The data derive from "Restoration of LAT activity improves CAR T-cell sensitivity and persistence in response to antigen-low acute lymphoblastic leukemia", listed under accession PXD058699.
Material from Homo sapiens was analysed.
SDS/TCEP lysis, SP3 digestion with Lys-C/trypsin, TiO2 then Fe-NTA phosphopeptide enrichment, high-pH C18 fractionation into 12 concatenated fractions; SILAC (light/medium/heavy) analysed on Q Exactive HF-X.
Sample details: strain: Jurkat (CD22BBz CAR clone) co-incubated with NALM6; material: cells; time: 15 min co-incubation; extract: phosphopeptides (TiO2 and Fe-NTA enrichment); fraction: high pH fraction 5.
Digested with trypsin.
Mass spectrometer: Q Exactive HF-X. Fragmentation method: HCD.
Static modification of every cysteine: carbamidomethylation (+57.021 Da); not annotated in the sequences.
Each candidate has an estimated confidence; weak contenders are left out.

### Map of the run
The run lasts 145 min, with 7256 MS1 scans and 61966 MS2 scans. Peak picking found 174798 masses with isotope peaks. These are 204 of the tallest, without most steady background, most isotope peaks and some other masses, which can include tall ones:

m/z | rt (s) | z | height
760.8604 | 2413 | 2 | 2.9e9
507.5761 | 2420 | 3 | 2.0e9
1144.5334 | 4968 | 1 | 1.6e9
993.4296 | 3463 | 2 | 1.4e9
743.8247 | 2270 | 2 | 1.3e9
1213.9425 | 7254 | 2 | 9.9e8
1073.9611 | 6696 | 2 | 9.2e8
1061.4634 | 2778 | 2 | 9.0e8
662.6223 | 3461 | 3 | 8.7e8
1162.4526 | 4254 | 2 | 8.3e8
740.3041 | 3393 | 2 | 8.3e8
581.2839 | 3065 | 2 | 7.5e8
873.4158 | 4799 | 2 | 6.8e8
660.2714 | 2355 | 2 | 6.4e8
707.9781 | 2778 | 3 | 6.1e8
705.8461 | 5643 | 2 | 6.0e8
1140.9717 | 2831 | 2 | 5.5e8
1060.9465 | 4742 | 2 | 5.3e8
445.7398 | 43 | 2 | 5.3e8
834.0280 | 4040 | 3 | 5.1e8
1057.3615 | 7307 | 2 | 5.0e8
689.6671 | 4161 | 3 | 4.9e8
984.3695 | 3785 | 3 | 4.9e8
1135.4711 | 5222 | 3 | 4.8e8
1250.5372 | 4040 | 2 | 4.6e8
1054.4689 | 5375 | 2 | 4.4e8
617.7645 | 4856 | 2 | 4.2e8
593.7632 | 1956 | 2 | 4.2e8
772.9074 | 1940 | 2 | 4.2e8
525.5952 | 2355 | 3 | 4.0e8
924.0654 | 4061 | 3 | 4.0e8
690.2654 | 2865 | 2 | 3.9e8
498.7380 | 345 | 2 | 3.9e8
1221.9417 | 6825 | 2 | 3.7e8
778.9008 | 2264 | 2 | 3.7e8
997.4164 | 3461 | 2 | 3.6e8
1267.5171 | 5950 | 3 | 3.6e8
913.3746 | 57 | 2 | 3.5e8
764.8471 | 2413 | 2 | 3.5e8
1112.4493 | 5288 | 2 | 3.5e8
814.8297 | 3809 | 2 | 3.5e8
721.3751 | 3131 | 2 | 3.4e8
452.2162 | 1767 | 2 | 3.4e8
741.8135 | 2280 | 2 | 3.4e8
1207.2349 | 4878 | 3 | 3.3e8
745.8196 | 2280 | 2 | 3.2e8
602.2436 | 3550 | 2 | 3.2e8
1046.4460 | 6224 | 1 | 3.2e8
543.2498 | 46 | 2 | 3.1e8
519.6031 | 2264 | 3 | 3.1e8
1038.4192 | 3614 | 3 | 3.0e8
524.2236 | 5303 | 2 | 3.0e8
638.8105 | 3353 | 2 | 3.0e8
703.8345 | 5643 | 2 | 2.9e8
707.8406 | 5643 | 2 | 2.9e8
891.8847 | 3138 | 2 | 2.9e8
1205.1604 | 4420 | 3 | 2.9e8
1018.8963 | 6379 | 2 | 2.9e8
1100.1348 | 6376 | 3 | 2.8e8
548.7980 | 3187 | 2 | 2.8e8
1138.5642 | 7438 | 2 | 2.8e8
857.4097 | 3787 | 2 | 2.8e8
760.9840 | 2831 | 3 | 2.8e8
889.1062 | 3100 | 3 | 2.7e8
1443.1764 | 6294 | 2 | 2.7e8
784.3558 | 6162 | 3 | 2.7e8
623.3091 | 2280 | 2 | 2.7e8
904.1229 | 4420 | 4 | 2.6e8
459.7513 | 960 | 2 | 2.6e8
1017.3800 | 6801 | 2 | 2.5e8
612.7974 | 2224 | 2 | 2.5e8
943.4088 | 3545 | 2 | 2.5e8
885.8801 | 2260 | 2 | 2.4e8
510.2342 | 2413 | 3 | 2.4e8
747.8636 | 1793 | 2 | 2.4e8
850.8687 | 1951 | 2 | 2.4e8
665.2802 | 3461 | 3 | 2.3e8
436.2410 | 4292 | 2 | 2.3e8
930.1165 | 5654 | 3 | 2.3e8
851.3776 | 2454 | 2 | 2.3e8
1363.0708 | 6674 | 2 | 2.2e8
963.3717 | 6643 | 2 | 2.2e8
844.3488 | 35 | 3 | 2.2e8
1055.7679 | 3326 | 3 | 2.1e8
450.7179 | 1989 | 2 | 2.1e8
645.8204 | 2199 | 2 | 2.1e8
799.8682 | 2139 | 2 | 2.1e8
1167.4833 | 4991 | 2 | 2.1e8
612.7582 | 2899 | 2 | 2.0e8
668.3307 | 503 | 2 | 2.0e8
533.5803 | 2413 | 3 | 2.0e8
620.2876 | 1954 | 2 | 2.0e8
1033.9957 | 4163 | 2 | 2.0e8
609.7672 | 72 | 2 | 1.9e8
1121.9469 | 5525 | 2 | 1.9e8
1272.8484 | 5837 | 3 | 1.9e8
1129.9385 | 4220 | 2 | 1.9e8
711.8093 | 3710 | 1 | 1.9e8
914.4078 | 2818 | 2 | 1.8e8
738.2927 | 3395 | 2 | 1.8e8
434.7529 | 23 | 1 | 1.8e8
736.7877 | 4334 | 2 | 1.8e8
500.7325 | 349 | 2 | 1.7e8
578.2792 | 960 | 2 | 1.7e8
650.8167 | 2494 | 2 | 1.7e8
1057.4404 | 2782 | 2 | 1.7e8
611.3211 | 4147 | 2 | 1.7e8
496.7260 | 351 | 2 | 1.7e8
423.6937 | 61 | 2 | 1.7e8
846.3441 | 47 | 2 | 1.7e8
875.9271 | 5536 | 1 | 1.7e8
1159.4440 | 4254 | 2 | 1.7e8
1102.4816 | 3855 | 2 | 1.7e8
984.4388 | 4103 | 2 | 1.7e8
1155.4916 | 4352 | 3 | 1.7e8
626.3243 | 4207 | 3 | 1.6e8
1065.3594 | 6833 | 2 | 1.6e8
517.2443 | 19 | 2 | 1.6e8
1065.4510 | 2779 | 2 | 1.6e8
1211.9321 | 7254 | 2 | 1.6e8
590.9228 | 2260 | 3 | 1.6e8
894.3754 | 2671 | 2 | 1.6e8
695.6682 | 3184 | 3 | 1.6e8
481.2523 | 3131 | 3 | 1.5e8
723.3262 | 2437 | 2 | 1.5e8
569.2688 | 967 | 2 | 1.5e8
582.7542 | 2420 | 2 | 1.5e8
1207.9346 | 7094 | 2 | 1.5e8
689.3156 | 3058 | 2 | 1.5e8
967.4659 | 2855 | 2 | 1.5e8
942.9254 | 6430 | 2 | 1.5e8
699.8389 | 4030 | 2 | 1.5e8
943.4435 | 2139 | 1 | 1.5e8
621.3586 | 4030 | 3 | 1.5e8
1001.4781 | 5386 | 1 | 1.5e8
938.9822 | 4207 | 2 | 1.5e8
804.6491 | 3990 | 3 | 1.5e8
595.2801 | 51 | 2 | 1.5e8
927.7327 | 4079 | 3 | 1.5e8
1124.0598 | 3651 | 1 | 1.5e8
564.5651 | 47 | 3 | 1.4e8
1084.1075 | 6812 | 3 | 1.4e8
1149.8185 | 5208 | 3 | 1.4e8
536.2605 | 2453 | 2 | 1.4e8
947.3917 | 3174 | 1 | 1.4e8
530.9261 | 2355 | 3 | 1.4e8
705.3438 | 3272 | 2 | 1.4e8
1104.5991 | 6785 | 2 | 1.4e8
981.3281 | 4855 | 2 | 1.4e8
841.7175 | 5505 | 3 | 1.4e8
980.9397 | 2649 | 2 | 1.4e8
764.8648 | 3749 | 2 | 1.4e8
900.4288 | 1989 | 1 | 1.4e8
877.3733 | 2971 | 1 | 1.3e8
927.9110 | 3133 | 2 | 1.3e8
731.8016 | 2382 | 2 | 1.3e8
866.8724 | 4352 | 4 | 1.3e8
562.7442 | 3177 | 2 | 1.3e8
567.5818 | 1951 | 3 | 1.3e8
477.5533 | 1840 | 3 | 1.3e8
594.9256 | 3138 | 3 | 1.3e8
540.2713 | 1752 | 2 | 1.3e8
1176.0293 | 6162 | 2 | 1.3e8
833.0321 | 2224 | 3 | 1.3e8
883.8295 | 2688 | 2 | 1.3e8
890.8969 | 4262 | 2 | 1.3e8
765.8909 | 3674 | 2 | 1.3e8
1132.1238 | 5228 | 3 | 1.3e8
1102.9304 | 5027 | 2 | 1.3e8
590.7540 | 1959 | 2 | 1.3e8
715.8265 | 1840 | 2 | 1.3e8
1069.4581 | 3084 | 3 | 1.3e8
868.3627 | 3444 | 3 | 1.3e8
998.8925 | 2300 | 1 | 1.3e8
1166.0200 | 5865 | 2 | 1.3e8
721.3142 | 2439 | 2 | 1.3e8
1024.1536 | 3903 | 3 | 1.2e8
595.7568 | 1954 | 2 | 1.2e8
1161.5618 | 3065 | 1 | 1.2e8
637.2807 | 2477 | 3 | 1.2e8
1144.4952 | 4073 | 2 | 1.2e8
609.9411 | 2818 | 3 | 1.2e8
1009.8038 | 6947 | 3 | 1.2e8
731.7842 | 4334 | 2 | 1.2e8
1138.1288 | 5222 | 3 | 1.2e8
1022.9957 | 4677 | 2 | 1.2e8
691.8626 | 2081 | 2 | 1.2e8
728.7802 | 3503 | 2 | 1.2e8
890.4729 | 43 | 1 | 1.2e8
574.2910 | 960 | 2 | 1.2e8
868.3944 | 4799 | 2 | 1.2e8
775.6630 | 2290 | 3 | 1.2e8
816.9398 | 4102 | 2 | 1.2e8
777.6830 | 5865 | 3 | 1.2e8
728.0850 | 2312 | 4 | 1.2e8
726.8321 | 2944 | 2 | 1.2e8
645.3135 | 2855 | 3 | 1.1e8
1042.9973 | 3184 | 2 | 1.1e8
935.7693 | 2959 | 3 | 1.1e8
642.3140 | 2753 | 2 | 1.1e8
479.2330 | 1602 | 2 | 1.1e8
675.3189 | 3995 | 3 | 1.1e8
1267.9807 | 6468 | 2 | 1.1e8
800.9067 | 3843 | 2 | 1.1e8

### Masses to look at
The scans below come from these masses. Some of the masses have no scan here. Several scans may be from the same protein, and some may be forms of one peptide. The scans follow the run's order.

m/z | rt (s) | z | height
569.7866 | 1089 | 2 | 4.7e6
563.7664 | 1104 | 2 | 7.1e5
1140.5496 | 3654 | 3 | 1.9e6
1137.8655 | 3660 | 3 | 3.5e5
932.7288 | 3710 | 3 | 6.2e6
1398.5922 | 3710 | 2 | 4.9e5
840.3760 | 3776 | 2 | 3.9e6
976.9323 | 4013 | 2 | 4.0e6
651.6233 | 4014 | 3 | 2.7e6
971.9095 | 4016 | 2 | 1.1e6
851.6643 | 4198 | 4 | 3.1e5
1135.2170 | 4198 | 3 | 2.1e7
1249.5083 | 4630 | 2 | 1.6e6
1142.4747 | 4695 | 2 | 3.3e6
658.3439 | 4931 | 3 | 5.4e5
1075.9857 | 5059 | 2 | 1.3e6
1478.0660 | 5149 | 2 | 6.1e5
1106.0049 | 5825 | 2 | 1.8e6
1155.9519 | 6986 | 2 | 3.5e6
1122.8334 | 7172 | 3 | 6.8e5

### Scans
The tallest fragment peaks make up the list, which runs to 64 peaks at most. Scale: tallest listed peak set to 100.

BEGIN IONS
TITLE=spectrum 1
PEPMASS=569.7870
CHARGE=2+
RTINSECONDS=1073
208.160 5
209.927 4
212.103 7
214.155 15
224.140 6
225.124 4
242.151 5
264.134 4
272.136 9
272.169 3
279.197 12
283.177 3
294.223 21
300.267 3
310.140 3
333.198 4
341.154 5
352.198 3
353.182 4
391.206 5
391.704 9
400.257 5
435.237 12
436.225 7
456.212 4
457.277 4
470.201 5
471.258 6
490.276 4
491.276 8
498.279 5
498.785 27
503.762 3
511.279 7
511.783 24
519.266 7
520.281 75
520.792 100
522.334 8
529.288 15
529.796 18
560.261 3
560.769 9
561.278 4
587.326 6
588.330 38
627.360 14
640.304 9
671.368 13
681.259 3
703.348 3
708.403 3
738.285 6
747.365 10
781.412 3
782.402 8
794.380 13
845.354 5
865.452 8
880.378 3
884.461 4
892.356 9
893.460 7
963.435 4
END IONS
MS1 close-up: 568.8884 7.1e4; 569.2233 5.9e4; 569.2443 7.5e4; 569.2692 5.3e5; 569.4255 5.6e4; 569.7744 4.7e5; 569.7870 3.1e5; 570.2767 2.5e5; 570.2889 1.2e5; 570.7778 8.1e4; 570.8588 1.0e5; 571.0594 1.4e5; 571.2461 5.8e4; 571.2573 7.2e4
Peak identities: no assignments
Leading candidate: no peptide assigned

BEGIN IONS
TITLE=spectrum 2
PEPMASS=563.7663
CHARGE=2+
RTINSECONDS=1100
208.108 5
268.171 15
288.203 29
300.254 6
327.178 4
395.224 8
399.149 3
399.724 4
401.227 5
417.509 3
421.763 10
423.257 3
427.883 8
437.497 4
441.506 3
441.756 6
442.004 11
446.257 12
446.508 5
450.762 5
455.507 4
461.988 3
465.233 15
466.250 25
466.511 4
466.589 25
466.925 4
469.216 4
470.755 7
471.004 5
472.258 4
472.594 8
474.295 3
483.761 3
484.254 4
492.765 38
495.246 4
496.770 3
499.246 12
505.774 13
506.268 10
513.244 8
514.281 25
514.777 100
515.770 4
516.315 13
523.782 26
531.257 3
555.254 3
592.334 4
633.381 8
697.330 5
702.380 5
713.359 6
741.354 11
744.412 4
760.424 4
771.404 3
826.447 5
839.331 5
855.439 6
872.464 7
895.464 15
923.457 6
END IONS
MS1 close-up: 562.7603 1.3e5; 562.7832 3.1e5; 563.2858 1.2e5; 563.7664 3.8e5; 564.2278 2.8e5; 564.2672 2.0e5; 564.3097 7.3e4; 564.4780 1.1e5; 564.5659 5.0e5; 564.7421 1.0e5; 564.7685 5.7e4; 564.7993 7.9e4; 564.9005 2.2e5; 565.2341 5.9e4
Peak identities: [(288.20, "y2"), (516.32, "y4"), (702.38, "y6"), (839.33, "b7"), (771.40, "y7-H3PO4"), (872.46, "y8-H3PO4"), (327.18, "b3-H3PO4"), (513.24, "b5-H3PO4"), (741.35, "b7-H3PO4"), (514.78, "prec-H3PO4^2"), (555.25, "prec-NH3^2")]
Leading candidate: RTS(ph)ADVEIR
Estimated confidence: 70%
Other possibilities: RT(ph)SADVEIR [10%]
From: Helicase SRCAP (SRCAP, Q6ZRS2)

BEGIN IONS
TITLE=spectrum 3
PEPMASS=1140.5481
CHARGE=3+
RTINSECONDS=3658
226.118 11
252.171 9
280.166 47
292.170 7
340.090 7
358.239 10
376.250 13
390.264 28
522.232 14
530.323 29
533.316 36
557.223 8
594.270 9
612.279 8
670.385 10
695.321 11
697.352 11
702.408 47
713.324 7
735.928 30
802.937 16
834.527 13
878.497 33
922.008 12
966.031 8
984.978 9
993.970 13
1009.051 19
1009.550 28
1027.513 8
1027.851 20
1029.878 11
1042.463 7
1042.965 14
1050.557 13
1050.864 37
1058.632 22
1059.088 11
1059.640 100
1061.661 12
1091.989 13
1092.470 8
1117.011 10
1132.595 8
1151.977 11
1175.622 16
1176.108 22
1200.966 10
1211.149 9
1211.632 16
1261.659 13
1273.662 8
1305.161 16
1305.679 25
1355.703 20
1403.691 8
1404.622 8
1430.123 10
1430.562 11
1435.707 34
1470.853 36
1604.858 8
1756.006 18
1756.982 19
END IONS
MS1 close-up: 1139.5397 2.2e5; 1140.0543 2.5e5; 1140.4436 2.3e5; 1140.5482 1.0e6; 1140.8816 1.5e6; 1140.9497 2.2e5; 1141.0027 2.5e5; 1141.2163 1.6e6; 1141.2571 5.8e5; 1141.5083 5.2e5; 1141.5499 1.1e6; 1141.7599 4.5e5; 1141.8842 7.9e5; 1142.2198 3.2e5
Peak identities: [(390.26, "y4"), (702.41, "y7"), (834.53, "y8"), (1059.64, "y10"), (530.32, "y10^2"), (1470.85, "y14"), (735.93, "y14^2"), (1756.01, "y17"), (878.50, "y17^2"), (922.01, "y18^2"), (1009.05, "y20^2"), (1175.62, "y23^2"), (1261.66, "y25^2"), (1305.16, "y26^2"), (1355.70, "y27^2"), (1435.71, "y28^2"), (340.09, "b3"), (612.28, "b6-H3PO4"), (713.32, "b7-H3PO4"), (226.12, "internal PQ"), (358.24, "internal PQK(+4)"), (670.39, "internal PQK(+4)PSQ"), (1009.55, "y20^2 isotope")]
Leading candidate: ATS(ph)PLCTSTASM(ox)VSSSPSTPSNIPQK(+4)PSQPAAK(+4)
Estimated confidence: 75%
Other possibilities: AT(ph)SPLCTSTASM(ox)VSSSPSTPSNIPQK(+4)PSQPAAK(+4) [10%]
From: CAP-Gly domain-containing linker protein 1 (CLIP1, P30622)

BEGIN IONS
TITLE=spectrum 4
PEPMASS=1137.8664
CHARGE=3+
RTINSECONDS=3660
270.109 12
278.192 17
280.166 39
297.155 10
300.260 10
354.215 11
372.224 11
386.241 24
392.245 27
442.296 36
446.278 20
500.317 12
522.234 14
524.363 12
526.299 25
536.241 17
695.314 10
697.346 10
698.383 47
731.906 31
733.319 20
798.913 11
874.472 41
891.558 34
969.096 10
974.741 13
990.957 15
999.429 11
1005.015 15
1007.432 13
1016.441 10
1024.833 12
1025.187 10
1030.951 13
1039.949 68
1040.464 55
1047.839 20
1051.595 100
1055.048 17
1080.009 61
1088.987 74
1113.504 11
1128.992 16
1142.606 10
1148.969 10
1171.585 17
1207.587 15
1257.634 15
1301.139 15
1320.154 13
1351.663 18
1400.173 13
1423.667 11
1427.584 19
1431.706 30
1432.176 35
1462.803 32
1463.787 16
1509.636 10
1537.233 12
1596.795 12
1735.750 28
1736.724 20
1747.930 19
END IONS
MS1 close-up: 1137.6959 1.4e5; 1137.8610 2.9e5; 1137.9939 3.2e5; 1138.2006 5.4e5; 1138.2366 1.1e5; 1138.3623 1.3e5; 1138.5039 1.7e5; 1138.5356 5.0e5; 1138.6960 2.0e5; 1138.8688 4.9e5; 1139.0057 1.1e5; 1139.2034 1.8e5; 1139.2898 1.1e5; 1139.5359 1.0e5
Peak identities: [(386.24, "y4"), (698.38, "y7"), (1051.60, "y10"), (526.30, "y10^2"), (1462.80, "y14"), (731.91, "y14^2"), (1747.93, "y17"), (874.47, "y17^2"), (1005.02, "y20^2"), (1171.59, "y23^2"), (1257.63, "y25^2"), (1301.14, "y26^2"), (1351.66, "y27^2"), (1431.71, "y28^2"), (1024.83, "y30^3"), (297.16, "internal QPA"), (354.22, "internal PQK")]
Leading candidate: ATS(ph)PLCTSTASM(ox)VSSSPSTPSNIPQKPSQPAAK
Estimated confidence: 80%
Other possibilities: AT(ph)SPLCTSTASM(ox)VSSSPSTPSNIPQKPSQPAAK [10%]
From: CAP-Gly domain-containing linker protein 1 (CLIP1, P30622)

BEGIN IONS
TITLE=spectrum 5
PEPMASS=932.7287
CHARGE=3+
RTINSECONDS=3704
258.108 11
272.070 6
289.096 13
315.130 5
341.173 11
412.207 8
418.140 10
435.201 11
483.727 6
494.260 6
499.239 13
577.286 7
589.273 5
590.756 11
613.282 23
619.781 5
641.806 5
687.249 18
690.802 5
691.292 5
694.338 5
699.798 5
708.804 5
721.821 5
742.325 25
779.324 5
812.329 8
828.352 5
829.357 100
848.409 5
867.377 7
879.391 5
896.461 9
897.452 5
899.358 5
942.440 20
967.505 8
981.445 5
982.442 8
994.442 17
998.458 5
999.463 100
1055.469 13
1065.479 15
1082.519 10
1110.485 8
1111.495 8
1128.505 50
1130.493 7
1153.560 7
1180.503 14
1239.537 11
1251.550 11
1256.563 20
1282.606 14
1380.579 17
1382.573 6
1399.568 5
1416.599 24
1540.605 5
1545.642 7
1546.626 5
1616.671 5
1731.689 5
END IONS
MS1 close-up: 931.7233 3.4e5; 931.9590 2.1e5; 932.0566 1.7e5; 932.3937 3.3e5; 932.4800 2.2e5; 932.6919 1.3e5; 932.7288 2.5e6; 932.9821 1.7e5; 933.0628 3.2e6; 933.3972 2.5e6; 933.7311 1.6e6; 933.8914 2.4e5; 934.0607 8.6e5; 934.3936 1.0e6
Peak identities: [(341.17, "y2"), (412.21, "y3"), (499.24, "y4"), (613.28, "y5"), (742.33, "y6"), (829.36, "y7"), (942.44, "y8"), (999.46, "y9"), (1128.51, "y10"), (1256.56, "y11"), (1416.60, "y12"), (708.80, "y12^2"), (1545.64, "y13"), (1616.67, "y14"), (1731.69, "y15"), (1055.47, "y19^2"), (687.25, "b6"), (994.44, "b9"), (1065.48, "b10"), (1180.50, "b11"), (590.76, "b11^2"), (1251.55, "b12"), (1380.58, "b13"), (690.80, "b13^2"), (1540.61, "b14"), (899.36, "b16^2"), (812.33, "y7-NH3"), (981.45, "y9-H2O"), (982.44, "y9-NH3"), (1110.49, "y10-H2O"), (1239.54, "y11-NH3"), (619.78, "y11-H2O^2"), (1399.57, "y12-NH3"), (699.80, "y12-H2O^2"), (435.20, "b4-H3PO4"), (589.27, "b6-H3PO4"), (896.46, "b9-H3PO4"), (967.51, "b10-H3PO4"), (1082.52, "b11-H3PO4"), (1153.56, "b12-H3PO4"), (577.29, "b12-H3PO4^2"), (1282.61, "b13-H3PO4"), (641.81, "b13-H3PO4^2"), (721.82, "b14-H3PO4^2"), (258.11, "internal QE"), (289.10, "internal CQ"), (315.13, "internal QEG"), (418.14, "internal ECQ"), (494.26, "internal PPLAD"), (1111.50, "y10-H2O isotope")]
Leading candidate: VEHS(ph)PGPPLADAECQEGLSENSACR(+6)
Estimated confidence: 99%
From: GON-4-like protein (GON4L, Q3T8J9)

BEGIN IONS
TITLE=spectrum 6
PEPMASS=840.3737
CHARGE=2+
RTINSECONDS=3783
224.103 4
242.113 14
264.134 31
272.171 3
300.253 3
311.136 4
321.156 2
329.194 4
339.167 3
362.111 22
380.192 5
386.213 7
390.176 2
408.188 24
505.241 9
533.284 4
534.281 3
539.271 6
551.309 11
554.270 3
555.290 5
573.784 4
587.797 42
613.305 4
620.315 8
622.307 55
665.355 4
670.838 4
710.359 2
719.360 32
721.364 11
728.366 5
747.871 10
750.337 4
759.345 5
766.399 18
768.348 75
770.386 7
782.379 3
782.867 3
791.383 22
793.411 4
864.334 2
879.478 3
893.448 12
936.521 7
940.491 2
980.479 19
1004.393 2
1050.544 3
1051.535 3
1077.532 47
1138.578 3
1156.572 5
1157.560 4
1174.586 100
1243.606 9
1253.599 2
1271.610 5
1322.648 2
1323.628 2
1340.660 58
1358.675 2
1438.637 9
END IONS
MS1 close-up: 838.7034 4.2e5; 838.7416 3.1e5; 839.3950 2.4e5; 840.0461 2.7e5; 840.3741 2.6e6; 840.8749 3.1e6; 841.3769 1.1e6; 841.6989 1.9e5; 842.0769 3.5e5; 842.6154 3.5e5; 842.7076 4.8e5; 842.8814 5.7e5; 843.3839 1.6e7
Peak identities: [(272.17, "y2"), (329.19, "y3"), (386.21, "y4"), (533.28, "y5"), (620.32, "y6"), (721.36, "y7"), (893.45, "y9"), (980.48, "y10"), (1077.53, "y11"), (539.27, "y11^2"), (1174.59, "y12"), (587.80, "y12^2"), (1438.64, "y14"), (768.35, "y15^2"), (242.11, "b3"), (339.17, "b4"), (1156.57, "y12-H2O"), (1157.56, "y12-NH3"), (1243.61, "y13-H3PO4"), (622.31, "y13-H3PO4^2"), (1340.66, "y14-H3PO4"), (670.84, "y14-H3PO4^2"), (719.36, "y15-H3PO4^2"), (759.35, "y15-H2O^2"), (747.87, "y16-H3PO4^2"), (224.10, "b3-H2O"), (321.16, "b4-H2O"), (408.19, "b5-H3PO4"), (505.24, "b6-H3PO4"), (791.38, "prec-H3PO4^2"), (362.11, "internal PPS(ph)")]
Leading candidate: SGPPS(ph)PPSTATSFGGPR
Estimated confidence: 99%
From: Helicase SRCAP (SRCAP, Q6ZRS2)

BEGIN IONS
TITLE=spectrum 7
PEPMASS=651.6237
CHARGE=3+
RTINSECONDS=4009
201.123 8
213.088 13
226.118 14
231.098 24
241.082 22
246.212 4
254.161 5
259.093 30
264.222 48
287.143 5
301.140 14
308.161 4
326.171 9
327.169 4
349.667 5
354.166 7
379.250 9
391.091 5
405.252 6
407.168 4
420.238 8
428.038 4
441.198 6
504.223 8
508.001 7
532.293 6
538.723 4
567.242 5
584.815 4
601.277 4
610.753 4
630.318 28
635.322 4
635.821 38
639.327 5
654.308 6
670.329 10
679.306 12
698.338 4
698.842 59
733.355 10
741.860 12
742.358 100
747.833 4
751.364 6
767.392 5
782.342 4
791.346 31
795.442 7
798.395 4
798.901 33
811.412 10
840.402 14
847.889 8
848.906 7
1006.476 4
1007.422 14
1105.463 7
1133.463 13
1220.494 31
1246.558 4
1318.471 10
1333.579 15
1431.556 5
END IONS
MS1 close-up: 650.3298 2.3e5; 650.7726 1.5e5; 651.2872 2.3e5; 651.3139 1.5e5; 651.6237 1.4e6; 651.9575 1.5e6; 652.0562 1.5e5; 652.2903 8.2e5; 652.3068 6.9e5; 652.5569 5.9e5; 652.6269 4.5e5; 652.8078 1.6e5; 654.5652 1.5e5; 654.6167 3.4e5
Peak identities: [(264.22, "y2"), (379.25, "y3"), (654.31, "y5"), (767.39, "y6"), (635.82, "y10^2"), (747.83, "y12^2"), (791.35, "y13^2"), (847.89, "y14^2"), (259.09, "b2"), (246.21, "y2-H2O"), (670.33, "y11-H3PO4^2"), (698.84, "y12-H3PO4^2"), (742.36, "y13-H3PO4^2"), (782.34, "y13-H2O^2"), (798.90, "y14-H3PO4^2"), (241.08, "b2-H2O"), (354.17, "b3-H2O"), (441.20, "b4-H2O"), (231.10, "a2"), (201.12, "internal IS"), (391.09, "internal CDD")]
Leading candidate: EEISGS(ph)PER(+6)DICDDIK(+4)
Estimated confidence: 99%
From: GON-4-like protein (GON4L, Q3T8J9)

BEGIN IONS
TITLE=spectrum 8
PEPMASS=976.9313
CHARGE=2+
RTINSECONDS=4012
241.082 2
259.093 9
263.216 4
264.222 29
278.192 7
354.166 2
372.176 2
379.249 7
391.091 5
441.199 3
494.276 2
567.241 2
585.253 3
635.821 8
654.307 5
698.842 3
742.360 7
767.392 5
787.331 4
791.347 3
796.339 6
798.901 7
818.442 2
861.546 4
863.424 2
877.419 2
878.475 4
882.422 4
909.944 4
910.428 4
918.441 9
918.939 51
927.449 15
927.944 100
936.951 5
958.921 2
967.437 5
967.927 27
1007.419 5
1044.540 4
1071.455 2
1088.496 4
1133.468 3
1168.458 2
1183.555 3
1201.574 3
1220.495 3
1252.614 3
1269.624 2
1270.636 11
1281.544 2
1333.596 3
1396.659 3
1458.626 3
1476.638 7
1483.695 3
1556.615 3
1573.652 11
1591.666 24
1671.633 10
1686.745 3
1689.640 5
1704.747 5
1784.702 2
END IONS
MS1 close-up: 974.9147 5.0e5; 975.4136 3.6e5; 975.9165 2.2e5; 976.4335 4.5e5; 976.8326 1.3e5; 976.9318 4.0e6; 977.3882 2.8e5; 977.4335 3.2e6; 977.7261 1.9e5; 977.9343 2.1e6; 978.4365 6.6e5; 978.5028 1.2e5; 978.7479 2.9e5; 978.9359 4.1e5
The same neutral mass as scan 7, in a different charge state and at about the same time. The peaks in common include scan 7's b2, y2, y3, y5, y6, y10^2 and y13^2.
Peak identities: [(264.22, "y2"), (379.25, "y3"), (494.28, "y4"), (654.31, "y5"), (767.39, "y6"), (882.42, "y7"), (1044.54, "y8"), (1270.64, "y10"), (635.82, "y10^2"), (791.35, "y13^2"), (259.09, "b2"), (372.18, "b3"), (1071.46, "b9"), (1689.64, "b14"), (1252.61, "y10-H2O"), (698.84, "y12-H3PO4^2"), (742.36, "y13-H3PO4^2"), (798.90, "y14-H3PO4^2"), (863.42, "y15-H3PO4^2"), (241.08, "b2-H2O"), (354.17, "b3-H2O"), (441.20, "b4-H2O"), (585.25, "b6-H3PO4"), (1088.50, "b10-H3PO4"), (1168.46, "b10-H2O"), (1201.57, "b11-H3PO4"), (1281.54, "b11-H2O"), (1476.64, "b13-H3PO4"), (1556.62, "b13-H2O"), (1591.67, "b14-H3PO4"), (1671.63, "b14-H2O"), (796.34, "b14-H3PO4^2"), (1704.75, "b15-H3PO4"), (1784.70, "b15-H2O"), (927.94, "prec-H3PO4^2"), (967.93, "prec-H2O^2"), (391.09, "internal CDD")]
Leading candidate: EEISGS(ph)PER(+6)DICDDIK(+4)
Estimated confidence: 98%
From: GON-4-like protein (GON4L, Q3T8J9)

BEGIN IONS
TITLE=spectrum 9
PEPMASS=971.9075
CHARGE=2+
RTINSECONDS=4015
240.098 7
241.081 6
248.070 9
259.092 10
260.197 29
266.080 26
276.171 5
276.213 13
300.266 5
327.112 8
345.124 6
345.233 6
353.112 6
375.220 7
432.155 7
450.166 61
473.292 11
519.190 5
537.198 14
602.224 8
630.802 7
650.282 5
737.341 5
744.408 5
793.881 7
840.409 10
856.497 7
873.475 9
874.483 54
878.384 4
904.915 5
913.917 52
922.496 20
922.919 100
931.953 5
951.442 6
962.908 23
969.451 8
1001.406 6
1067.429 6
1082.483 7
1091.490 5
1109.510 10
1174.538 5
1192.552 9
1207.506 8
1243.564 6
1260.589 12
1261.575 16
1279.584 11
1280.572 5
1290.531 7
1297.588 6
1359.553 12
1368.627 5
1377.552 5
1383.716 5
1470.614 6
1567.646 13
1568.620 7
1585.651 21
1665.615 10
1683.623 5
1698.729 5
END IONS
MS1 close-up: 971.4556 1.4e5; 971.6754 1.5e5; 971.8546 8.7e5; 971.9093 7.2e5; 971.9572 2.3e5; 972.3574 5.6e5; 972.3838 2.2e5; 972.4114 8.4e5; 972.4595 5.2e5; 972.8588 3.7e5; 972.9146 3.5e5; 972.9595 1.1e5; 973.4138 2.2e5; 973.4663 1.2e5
Relative to scan 8, the neutral mass is about 10.05 Da lighter. Recurring here: that scan's b2. Shifted by that mass, divided by the ion's charge: scan 8's y10 to 1260.59, y10^2 to 630.80.
Peak identities: [(260.20, "y2"), (375.22, "y3"), (650.28, "y5"), (878.38, "y7"), (1260.59, "y10"), (630.80, "y10^2"), (259.09, "b2"), (1683.62, "b14"), (1243.56, "y10-NH3"), (737.34, "y13-H3PO4^2"), (793.88, "y14-H3PO4^2"), (241.08, "b2-H2O"), (1082.48, "b10-H3PO4"), (1470.61, "b13-H3PO4"), (1585.65, "b14-H3PO4"), (1665.62, "b14-H2O"), (1698.73, "b15-H3PO4"), (922.92, "prec-H3PO4^2"), (962.91, "prec-H2O^2")]
Leading candidate: EEISGS(ph)PERDICDDIK
Estimated confidence: 60%
Other possibilities: EEIS(ph)GSPERDICDDIK [40%]
From: GON-4-like protein (GON4L, Q3T8J9)

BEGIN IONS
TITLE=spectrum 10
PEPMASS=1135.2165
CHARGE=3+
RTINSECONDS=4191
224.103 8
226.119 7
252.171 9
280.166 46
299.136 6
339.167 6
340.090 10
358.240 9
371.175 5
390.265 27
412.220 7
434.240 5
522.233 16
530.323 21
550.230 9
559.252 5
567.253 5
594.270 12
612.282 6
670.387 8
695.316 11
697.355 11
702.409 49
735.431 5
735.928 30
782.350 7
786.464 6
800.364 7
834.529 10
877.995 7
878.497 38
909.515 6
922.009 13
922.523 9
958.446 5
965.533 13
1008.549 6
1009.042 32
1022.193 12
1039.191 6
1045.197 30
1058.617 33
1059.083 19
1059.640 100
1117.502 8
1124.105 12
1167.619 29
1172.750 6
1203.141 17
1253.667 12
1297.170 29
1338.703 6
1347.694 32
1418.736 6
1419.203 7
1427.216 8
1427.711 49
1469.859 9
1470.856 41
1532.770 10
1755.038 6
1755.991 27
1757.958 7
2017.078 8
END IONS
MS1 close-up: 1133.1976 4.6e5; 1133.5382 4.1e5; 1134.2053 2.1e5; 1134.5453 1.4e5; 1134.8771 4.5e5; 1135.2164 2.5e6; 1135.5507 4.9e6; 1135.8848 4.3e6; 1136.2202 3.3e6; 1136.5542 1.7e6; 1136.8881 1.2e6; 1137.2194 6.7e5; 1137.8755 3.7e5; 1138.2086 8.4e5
Peak identities: [(390.27, "y4"), (702.41, "y7"), (834.53, "y8"), (1059.64, "y10"), (530.32, "y10^2"), (1470.86, "y14"), (735.93, "y14^2"), (786.46, "y15^2"), (1755.99, "y17"), (878.50, "y17^2"), (922.01, "y18^2"), (965.53, "y19^2"), (2017.08, "y20"), (1009.04, "y20^2"), (1124.11, "y22^2"), (1167.62, "y23^2"), (1203.14, "y24^2"), (1253.67, "y25^2"), (1297.17, "y26^2"), (1347.69, "y27^2"), (1427.71, "y28^2"), (1532.77, "y30^2"), (1022.19, "y30^3"), (340.09, "b3"), (550.23, "b5"), (1338.70, "y27-H2O^2"), (1419.20, "y28-NH3^2"), (339.17, "b4-H3PO4"), (612.28, "b6-H3PO4"), (800.36, "b8-H3PO4"), (522.23, "a5"), (226.12, "internal PQ"), (299.14, "internal PSN"), (358.24, "internal PQK(+4)"), (371.18, "internal PLC"), (412.22, "internal PSNI"), (559.25, "internal PLCTS"), (670.39, "internal PQK(+4)PSQ")]
Leading candidate: ATS(ph)PLCTSTASMVSSSPSTPSNIPQK(+4)PSQPAAK(+4)
Estimated confidence: 90%
Other possibilities: AT(ph)SPLCTSTASMVSSSPSTPSNIPQK(+4)PSQPAAK(+4) [10%]
From: CAP-Gly domain-containing linker protein 1 (CLIP1, P30622)

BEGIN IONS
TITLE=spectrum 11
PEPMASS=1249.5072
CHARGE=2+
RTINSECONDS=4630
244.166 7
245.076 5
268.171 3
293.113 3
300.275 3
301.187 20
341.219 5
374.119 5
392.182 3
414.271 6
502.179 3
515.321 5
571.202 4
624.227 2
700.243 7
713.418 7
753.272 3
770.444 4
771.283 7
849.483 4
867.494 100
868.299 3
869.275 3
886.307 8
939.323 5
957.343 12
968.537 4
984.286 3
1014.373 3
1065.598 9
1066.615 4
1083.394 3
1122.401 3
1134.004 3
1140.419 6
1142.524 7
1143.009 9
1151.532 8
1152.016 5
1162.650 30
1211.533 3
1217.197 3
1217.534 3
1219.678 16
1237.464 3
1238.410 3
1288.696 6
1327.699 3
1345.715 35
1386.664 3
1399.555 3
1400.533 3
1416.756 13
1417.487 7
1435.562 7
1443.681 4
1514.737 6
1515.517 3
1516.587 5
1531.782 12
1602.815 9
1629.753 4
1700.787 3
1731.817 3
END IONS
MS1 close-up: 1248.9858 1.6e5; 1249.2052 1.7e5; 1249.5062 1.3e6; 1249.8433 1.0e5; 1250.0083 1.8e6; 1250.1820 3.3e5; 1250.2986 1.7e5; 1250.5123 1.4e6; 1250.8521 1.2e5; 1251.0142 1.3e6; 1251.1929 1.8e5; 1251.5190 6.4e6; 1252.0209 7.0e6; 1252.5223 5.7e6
Peak identities: [(244.17, "y2"), (301.19, "y3"), (414.27, "y4"), (515.32, "y5"), (713.42, "y7"), (770.44, "y8"), (867.49, "y9"), (968.54, "y10"), (1065.60, "y11"), (1162.65, "y12"), (1219.68, "y13"), (1386.66, "y14"), (1443.68, "y15"), (1514.74, "y16"), (1629.75, "y17"), (1700.79, "y18"), (245.08, "b2"), (374.12, "b3"), (502.18, "b4"), (984.29, "b8"), (849.48, "y9-H2O"), (1288.70, "y14-H3PO4"), (1345.72, "y15-H3PO4"), (1416.76, "y16-H3PO4"), (1531.78, "y17-H3PO4"), (1602.82, "y18-H3PO4"), (1143.01, "y23-H3PO4^2"), (571.20, "b5-H3PO4"), (700.24, "b6-H3PO4"), (771.28, "b7-H3PO4"), (886.31, "b8-H3PO4"), (957.34, "b9-H3PO4"), (1014.37, "b10-H3PO4")]
Leading candidate: DEEQS(ph)EADAGS(ph)GPPTPGPTTLGPK
Estimated confidence: 99%
From: Helicase SRCAP (SRCAP, Q6ZRS2)

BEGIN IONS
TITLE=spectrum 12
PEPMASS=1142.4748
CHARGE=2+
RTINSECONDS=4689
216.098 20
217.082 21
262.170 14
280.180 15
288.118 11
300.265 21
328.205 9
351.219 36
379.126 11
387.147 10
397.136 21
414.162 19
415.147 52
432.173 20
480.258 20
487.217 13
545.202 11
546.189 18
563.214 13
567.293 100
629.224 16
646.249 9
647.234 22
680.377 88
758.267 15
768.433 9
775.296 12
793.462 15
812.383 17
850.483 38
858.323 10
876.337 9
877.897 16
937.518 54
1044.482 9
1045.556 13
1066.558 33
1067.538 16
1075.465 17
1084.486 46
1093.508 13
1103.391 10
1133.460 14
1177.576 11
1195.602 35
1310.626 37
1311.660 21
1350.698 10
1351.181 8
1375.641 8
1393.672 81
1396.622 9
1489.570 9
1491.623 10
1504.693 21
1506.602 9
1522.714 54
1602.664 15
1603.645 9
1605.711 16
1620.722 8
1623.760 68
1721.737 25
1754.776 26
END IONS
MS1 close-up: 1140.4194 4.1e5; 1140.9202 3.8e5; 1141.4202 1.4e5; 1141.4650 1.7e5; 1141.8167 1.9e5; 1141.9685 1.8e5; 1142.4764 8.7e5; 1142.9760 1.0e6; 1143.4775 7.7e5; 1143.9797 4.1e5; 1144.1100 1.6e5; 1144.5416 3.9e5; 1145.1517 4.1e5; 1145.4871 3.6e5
Peak identities: [(280.18, "y2"), (351.22, "y3"), (480.26, "y4"), (567.29, "y5"), (680.38, "y6"), (793.46, "y7"), (850.48, "y8"), (937.52, "y9"), (1066.56, "y10"), (1195.60, "y11"), (1310.63, "y12"), (1721.74, "y15"), (216.10, "b2"), (432.17, "b4"), (563.21, "b5"), (262.17, "y2-H2O"), (1393.67, "y13-H3PO4"), (1522.71, "y14-H3PO4"), (1602.66, "y14-H2O"), (1603.65, "y14-NH3"), (1623.76, "y15-H3PO4"), (812.38, "y15-H3PO4^2"), (877.90, "y16-H3PO4^2"), (414.16, "b4-H2O"), (415.15, "b4-NH3"), (545.20, "b5-H2O"), (546.19, "b5-NH3"), (646.25, "b6-H2O"), (647.23, "b6-NH3"), (775.30, "b7-H2O"), (876.34, "b8-H3PO4"), (1506.60, "b14-H3PO4"), (1133.46, "prec-H2O^2"), (217.08, "internal SE"), (288.12, "internal SEA")]
Leading candidate: QSSEMTET(ph)DEESGILSEAEK(+4)
Estimated confidence: 98%
From: GON-4-like protein (GON4L, Q3T8J9)

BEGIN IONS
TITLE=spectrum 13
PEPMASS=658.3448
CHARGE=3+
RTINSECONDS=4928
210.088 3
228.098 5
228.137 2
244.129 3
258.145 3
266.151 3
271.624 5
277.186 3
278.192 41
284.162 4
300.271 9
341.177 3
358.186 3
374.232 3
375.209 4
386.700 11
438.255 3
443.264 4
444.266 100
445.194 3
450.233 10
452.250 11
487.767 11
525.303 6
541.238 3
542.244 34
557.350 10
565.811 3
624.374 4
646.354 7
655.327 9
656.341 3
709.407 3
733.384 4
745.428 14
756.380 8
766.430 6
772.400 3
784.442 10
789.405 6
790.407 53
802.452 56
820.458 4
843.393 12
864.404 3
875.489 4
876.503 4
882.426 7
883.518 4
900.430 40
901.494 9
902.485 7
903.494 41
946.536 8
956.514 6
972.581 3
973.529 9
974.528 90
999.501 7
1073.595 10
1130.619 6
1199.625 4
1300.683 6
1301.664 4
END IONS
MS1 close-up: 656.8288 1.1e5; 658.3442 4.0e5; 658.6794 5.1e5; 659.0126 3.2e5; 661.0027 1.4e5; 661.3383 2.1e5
Peak identities: [(278.19, "y2"), (445.19, "y3"), (542.24, "y4"), (271.62, "y4^2"), (655.33, "y5"), (756.38, "y6"), (900.43, "y8"), (999.50, "y9"), (450.23, "b4"), (646.35, "b6"), (733.38, "b7"), (790.41, "b8"), (903.49, "b9"), (452.25, "b9^2"), (974.53, "b10"), (487.77, "b10^2"), (1073.60, "b11"), (1130.62, "b12"), (565.81, "b12^2"), (444.27, "y4-H3PO4"), (557.35, "y5-H3PO4"), (745.43, "y7-H3PO4"), (802.45, "y8-H3PO4"), (882.43, "y8-H2O"), (358.19, "b7-H2O^2"), (772.40, "b8-H2O"), (386.70, "b8-H2O^2"), (956.51, "b10-H2O"), (1300.68, "b14-H2O"), (1301.66, "b14-NH3"), (946.54, "a10"), (228.14, "internal AVG"), (244.13, "internal VSG"), (258.15, "internal SGL"), (266.15, "internal PVS-H2O"), (284.16, "internal PVS"), (525.30, "internal PVSGLA")]
Leading candidate: K(+4)GEMPVSGLAVGSTLPS(ph)PR(+6)
Estimated confidence: 99%
From: a variant or close relative of GON-4-like protein (GON4L, Q3T8J9)

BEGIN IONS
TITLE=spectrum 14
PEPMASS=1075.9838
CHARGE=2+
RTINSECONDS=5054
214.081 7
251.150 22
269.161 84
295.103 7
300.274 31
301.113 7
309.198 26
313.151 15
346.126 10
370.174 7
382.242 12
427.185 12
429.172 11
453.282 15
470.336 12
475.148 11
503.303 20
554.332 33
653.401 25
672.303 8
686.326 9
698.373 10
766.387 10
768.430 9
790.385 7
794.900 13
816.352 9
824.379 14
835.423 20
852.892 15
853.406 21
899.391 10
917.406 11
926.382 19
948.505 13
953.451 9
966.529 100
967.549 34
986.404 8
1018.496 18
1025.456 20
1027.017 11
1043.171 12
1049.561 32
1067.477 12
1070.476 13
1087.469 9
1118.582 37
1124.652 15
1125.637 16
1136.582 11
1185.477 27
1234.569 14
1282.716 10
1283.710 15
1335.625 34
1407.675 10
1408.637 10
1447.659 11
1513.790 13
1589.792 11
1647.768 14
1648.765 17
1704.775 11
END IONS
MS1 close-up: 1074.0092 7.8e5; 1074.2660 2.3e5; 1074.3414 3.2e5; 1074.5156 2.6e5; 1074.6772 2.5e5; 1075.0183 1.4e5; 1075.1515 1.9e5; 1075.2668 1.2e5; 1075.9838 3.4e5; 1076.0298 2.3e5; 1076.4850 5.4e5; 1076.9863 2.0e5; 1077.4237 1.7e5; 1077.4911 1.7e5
Peak identities: [(269.16, "y2"), (382.24, "y3"), (453.28, "y4"), (554.33, "y5"), (653.40, "y6"), (768.43, "y7"), (966.53, "y9"), (1234.57, "y11"), (1335.63, "y12"), (1647.77, "y15"), (824.38, "y15^2"), (1704.78, "y16"), (852.89, "y16^2"), (816.35, "b9"), (917.41, "b10"), (251.15, "y2-H2O"), (948.51, "y9-H2O"), (1049.56, "y10-H3PO4"), (1136.58, "y11-H3PO4"), (214.08, "b3-H2O"), (301.11, "b4-H2O"), (429.17, "b5-H2O"), (899.39, "b10-H2O"), (986.40, "b11-H2O"), (1087.47, "b12-H3PO4"), (1067.48, "prec-NH3^2"), (313.15, "internal PSQ"), (370.17, "internal SQGP"), (1648.77, "y15 isotope")]
Leading candidate: GSSSQGPSQTST(ph)PTDVTAIHL
Estimated confidence: 90%
Other possibilities: GSSSQGPSQTS(ph)TPTDVTAIHL [10%]
From: G1/S-specific cyclin-D3 (CCND3, P30281)

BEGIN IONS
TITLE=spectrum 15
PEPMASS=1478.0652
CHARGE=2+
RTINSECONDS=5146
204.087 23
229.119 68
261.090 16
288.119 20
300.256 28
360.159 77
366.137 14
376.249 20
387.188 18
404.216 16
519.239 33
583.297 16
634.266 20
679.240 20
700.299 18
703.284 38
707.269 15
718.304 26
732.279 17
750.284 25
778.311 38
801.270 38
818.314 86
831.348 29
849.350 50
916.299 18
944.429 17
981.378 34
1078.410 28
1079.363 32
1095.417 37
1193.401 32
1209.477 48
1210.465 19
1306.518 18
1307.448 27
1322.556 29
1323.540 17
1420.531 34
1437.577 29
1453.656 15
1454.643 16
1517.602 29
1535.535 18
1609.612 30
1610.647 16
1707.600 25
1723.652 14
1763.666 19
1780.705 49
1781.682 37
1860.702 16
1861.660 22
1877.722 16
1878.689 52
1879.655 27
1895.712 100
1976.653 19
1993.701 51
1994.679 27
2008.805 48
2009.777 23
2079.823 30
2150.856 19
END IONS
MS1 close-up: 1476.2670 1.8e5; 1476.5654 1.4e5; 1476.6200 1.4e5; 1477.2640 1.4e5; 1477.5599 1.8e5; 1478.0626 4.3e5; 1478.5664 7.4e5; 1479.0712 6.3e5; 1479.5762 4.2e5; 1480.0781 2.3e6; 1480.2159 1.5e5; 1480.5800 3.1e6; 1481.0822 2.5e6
Peak identities: [(404.22, "y3"), (519.24, "y4"), (634.27, "y5"), (801.27, "y6"), (916.30, "y7"), (1079.36, "y8"), (1193.40, "y9"), (1307.45, "y10"), (1420.53, "y11"), (1535.54, "y12"), (1707.60, "y14"), (1879.66, "y16"), (1993.70, "y17"), (229.12, "b2"), (360.16, "b3"), (707.27, "b6"), (778.31, "b7"), (849.35, "b8"), (387.19, "y3-NH3"), (703.28, "y6-H3PO4"), (818.31, "y7-H3PO4"), (981.38, "y8-H3PO4"), (1095.42, "y9-H3PO4"), (1209.48, "y10-H3PO4"), (1322.56, "y11-H3PO4"), (1437.58, "y12-H3PO4"), (1609.61, "y14-H3PO4"), (1781.68, "y16-H3PO4"), (1861.66, "y16-H2O"), (1895.71, "y17-H3PO4"), (1976.65, "y17-NH3"), (2008.81, "y18-H3PO4"), (2079.82, "y19-H3PO4"), (2150.86, "y20-H3PO4"), (831.35, "b8-H2O"), (944.43, "b9-H2O"), (1517.60, "b15-H2O"), (261.09, "internal EM"), (288.12, "internal SEA")]
Leading candidate: VEMMSEAALNGN(deam)GDDLNNYDS(ph)DDQEK
Estimated confidence: 75%
Other possibilities: VEMMSEAALN(deam)GNGDDLNNYDS(ph)DDQEK [15%]
From: CAP-Gly domain-containing linker protein 1 (CLIP1, P30622)

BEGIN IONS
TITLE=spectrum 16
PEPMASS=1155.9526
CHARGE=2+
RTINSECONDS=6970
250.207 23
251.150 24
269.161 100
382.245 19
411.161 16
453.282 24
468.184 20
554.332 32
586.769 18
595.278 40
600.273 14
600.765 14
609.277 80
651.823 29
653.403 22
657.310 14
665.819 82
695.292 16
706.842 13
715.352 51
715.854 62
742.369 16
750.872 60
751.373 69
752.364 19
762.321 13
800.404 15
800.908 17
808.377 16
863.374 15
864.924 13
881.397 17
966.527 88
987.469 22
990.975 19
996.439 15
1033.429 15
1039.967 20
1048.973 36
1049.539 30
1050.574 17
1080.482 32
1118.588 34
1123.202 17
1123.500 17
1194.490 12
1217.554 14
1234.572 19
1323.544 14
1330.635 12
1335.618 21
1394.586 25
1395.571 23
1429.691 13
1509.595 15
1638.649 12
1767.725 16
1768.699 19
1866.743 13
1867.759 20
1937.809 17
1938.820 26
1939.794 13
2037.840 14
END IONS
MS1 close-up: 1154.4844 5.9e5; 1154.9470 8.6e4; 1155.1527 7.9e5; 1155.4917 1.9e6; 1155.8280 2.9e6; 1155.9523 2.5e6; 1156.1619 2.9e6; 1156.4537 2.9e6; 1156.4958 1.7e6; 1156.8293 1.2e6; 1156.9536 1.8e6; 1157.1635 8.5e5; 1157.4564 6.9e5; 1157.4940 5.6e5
Peak identities: [(269.16, "y2"), (382.25, "y3"), (453.28, "y4"), (554.33, "y5"), (653.40, "y6"), (966.53, "y9"), (1234.57, "y11"), (1335.62, "y12"), (251.15, "y2-H2O"), (1767.73, "y16-NH3")]
Leading candidate: GSSS(ph)QGPS(ph)QTST(ph)PTDVTAIHL
Estimated confidence: 15%
Other possibilities: GSS(ph)SQGPS(ph)QTST(ph)PTDVTAIHL [15%]; GS(ph)SSQGPS(ph)QTST(ph)PTDVTAIHL [10%]; GSS(ph)S(ph)QGPSQTST(ph)PTDVTAIHL [10%]
From: G1/S-specific cyclin-D3 (CCND3, P30281), if the peptide is right

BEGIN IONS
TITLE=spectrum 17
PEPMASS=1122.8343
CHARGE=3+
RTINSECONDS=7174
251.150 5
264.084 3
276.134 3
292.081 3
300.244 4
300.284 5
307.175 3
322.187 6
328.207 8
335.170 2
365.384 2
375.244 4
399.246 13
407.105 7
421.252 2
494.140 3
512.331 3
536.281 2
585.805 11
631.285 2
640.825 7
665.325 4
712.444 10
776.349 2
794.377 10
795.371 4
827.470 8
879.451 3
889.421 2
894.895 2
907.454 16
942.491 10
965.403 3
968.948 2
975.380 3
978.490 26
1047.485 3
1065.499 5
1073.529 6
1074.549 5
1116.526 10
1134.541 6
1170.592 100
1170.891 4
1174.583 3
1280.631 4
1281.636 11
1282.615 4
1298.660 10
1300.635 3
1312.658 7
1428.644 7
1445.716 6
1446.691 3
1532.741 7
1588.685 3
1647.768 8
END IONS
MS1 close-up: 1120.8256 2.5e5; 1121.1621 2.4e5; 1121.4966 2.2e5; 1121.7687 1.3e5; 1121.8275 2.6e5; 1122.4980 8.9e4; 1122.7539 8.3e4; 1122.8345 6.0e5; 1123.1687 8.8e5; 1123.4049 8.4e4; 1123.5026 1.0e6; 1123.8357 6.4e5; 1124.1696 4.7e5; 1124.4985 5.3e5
Peak identities: [(328.21, "y2"), (399.25, "y3"), (512.33, "y4"), (712.44, "y6"), (827.47, "y7"), (942.49, "y8"), (1073.53, "y9"), (1170.59, "y10"), (585.81, "y10^2"), (1298.66, "y11"), (1445.72, "y12"), (1532.74, "y13"), (1647.77, "y14"), (251.15, "b2"), (322.19, "b3"), (421.25, "b4"), (536.28, "b5"), (665.33, "b6"), (794.38, "b7"), (907.45, "b8"), (978.49, "b9"), (1428.64, "b13"), (1588.69, "b14"), (1280.63, "y11-H2O"), (1281.64, "y11-NH3"), (640.83, "y11-H2O^2"), (776.35, "b7-H2O"), (1134.54, "b11-H3PO4"), (879.45, "a8"), (264.08, "internal CM-CO"), (276.13, "internal FQ"), (292.08, "internal CM"), (407.11, "internal CMD"), (494.14, "internal CMDS")]
Leading candidate: LHAVDEELASS(ph)PVCMDSFQPMDDSLIAFR(+6)
Estimated confidence: 80%
Other possibilities: LHAVDEELAS(ph)SPVCMDSFQPMDDSLIAFR(+6) [15%]
From: GON-4-like protein (GON4L, Q3T8J9)

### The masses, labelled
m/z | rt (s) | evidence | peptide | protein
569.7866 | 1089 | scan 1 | unknown | -
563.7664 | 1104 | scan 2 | RTS(ph)ADVEIR (site uncertain) | SRCAP
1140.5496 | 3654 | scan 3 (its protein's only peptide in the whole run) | ATS(ph)PLCTSTASM(ox)VSSSPSTPSNIPQK(+4)PSQPAAK(+4) (site uncertain) | CLIP1 (rests on one peptide)
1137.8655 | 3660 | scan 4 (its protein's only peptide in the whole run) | ATS(ph)PLCTSTASM(ox)VSSSPSTPSNIPQKPSQPAAK (site uncertain) | CLIP1 (rests on one peptide)
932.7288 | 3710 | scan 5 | VEHS(ph)PGPPLADAECQEGLSENSACR(+6) | GON4L
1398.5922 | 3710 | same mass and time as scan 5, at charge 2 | VEHS(ph)PGPPLADAECQEGLSENSACR(+6) | GON4L
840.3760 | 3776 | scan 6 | SGPPS(ph)PPSTATSFGGPR | SRCAP
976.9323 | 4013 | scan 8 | EEISGS(ph)PER(+6)DICDDIK(+4) | GON4L
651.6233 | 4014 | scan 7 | EEISGS(ph)PER(+6)DICDDIK(+4) | GON4L
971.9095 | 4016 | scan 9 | EEISGS(ph)PERDICDDIK (site uncertain) | GON4L
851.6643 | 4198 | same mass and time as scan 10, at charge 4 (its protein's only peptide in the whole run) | ATS(ph)PLCTSTASMVSSSPSTPSNIPQK(+4)PSQPAAK(+4) (site uncertain) | CLIP1 (rests on one peptide)
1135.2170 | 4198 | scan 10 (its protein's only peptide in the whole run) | ATS(ph)PLCTSTASMVSSSPSTPSNIPQK(+4)PSQPAAK(+4) (site uncertain) | CLIP1 (rests on one peptide)
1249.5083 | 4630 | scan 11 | DEEQS(ph)EADAGS(ph)GPPTPGPTTLGPK | SRCAP
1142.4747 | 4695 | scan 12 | QSSEMTET(ph)DEESGILSEAEK(+4) | GON4L
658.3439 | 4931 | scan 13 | K(+4)GEMPVSGLAVGSTLPS(ph)PR(+6) | a variant or close relative of GON4L
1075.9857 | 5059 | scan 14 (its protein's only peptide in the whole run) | GSSSQGPSQTST(ph)PTDVTAIHL (site uncertain) | CCND3 (rests on one peptide)
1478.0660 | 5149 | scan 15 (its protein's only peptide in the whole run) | VEMMSEAALNGN(deam)GDDLNNYDS(ph)DDQEK (uncertain) | CLIP1 (rests on one peptide)
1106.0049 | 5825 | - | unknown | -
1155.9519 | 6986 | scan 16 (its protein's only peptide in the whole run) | GSSS(ph)QGPS(ph)QTST(ph)PTDVTAIHL (only a guess) | CCND3, if the peptide is right (rests on one peptide)
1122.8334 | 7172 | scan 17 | LHAVDEELASS(ph)PVCMDSFQPMDDSLIAFR(+6) (site uncertain) | GON4L

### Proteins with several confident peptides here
- Scans 2, 6 and 11: 3 peptides of Helicase SRCAP (SRCAP, Q6ZRS2). These scans cover residues 558-581, 1855-1871 and 2723-2731 of its 3230 residues.
- Scans 3, 4, 10 and 15: 2 peptides of CAP-Gly domain-containing linker protein 1 (CLIP1, P30622). These scans cover residues 145-177 and 1344-1369 of its 1438 residues.
- Scans 5, 7, 8, 9, 12, 13 and 17: 5 peptides of GON-4-like protein (GON4L, Q3T8J9) or of its close relatives.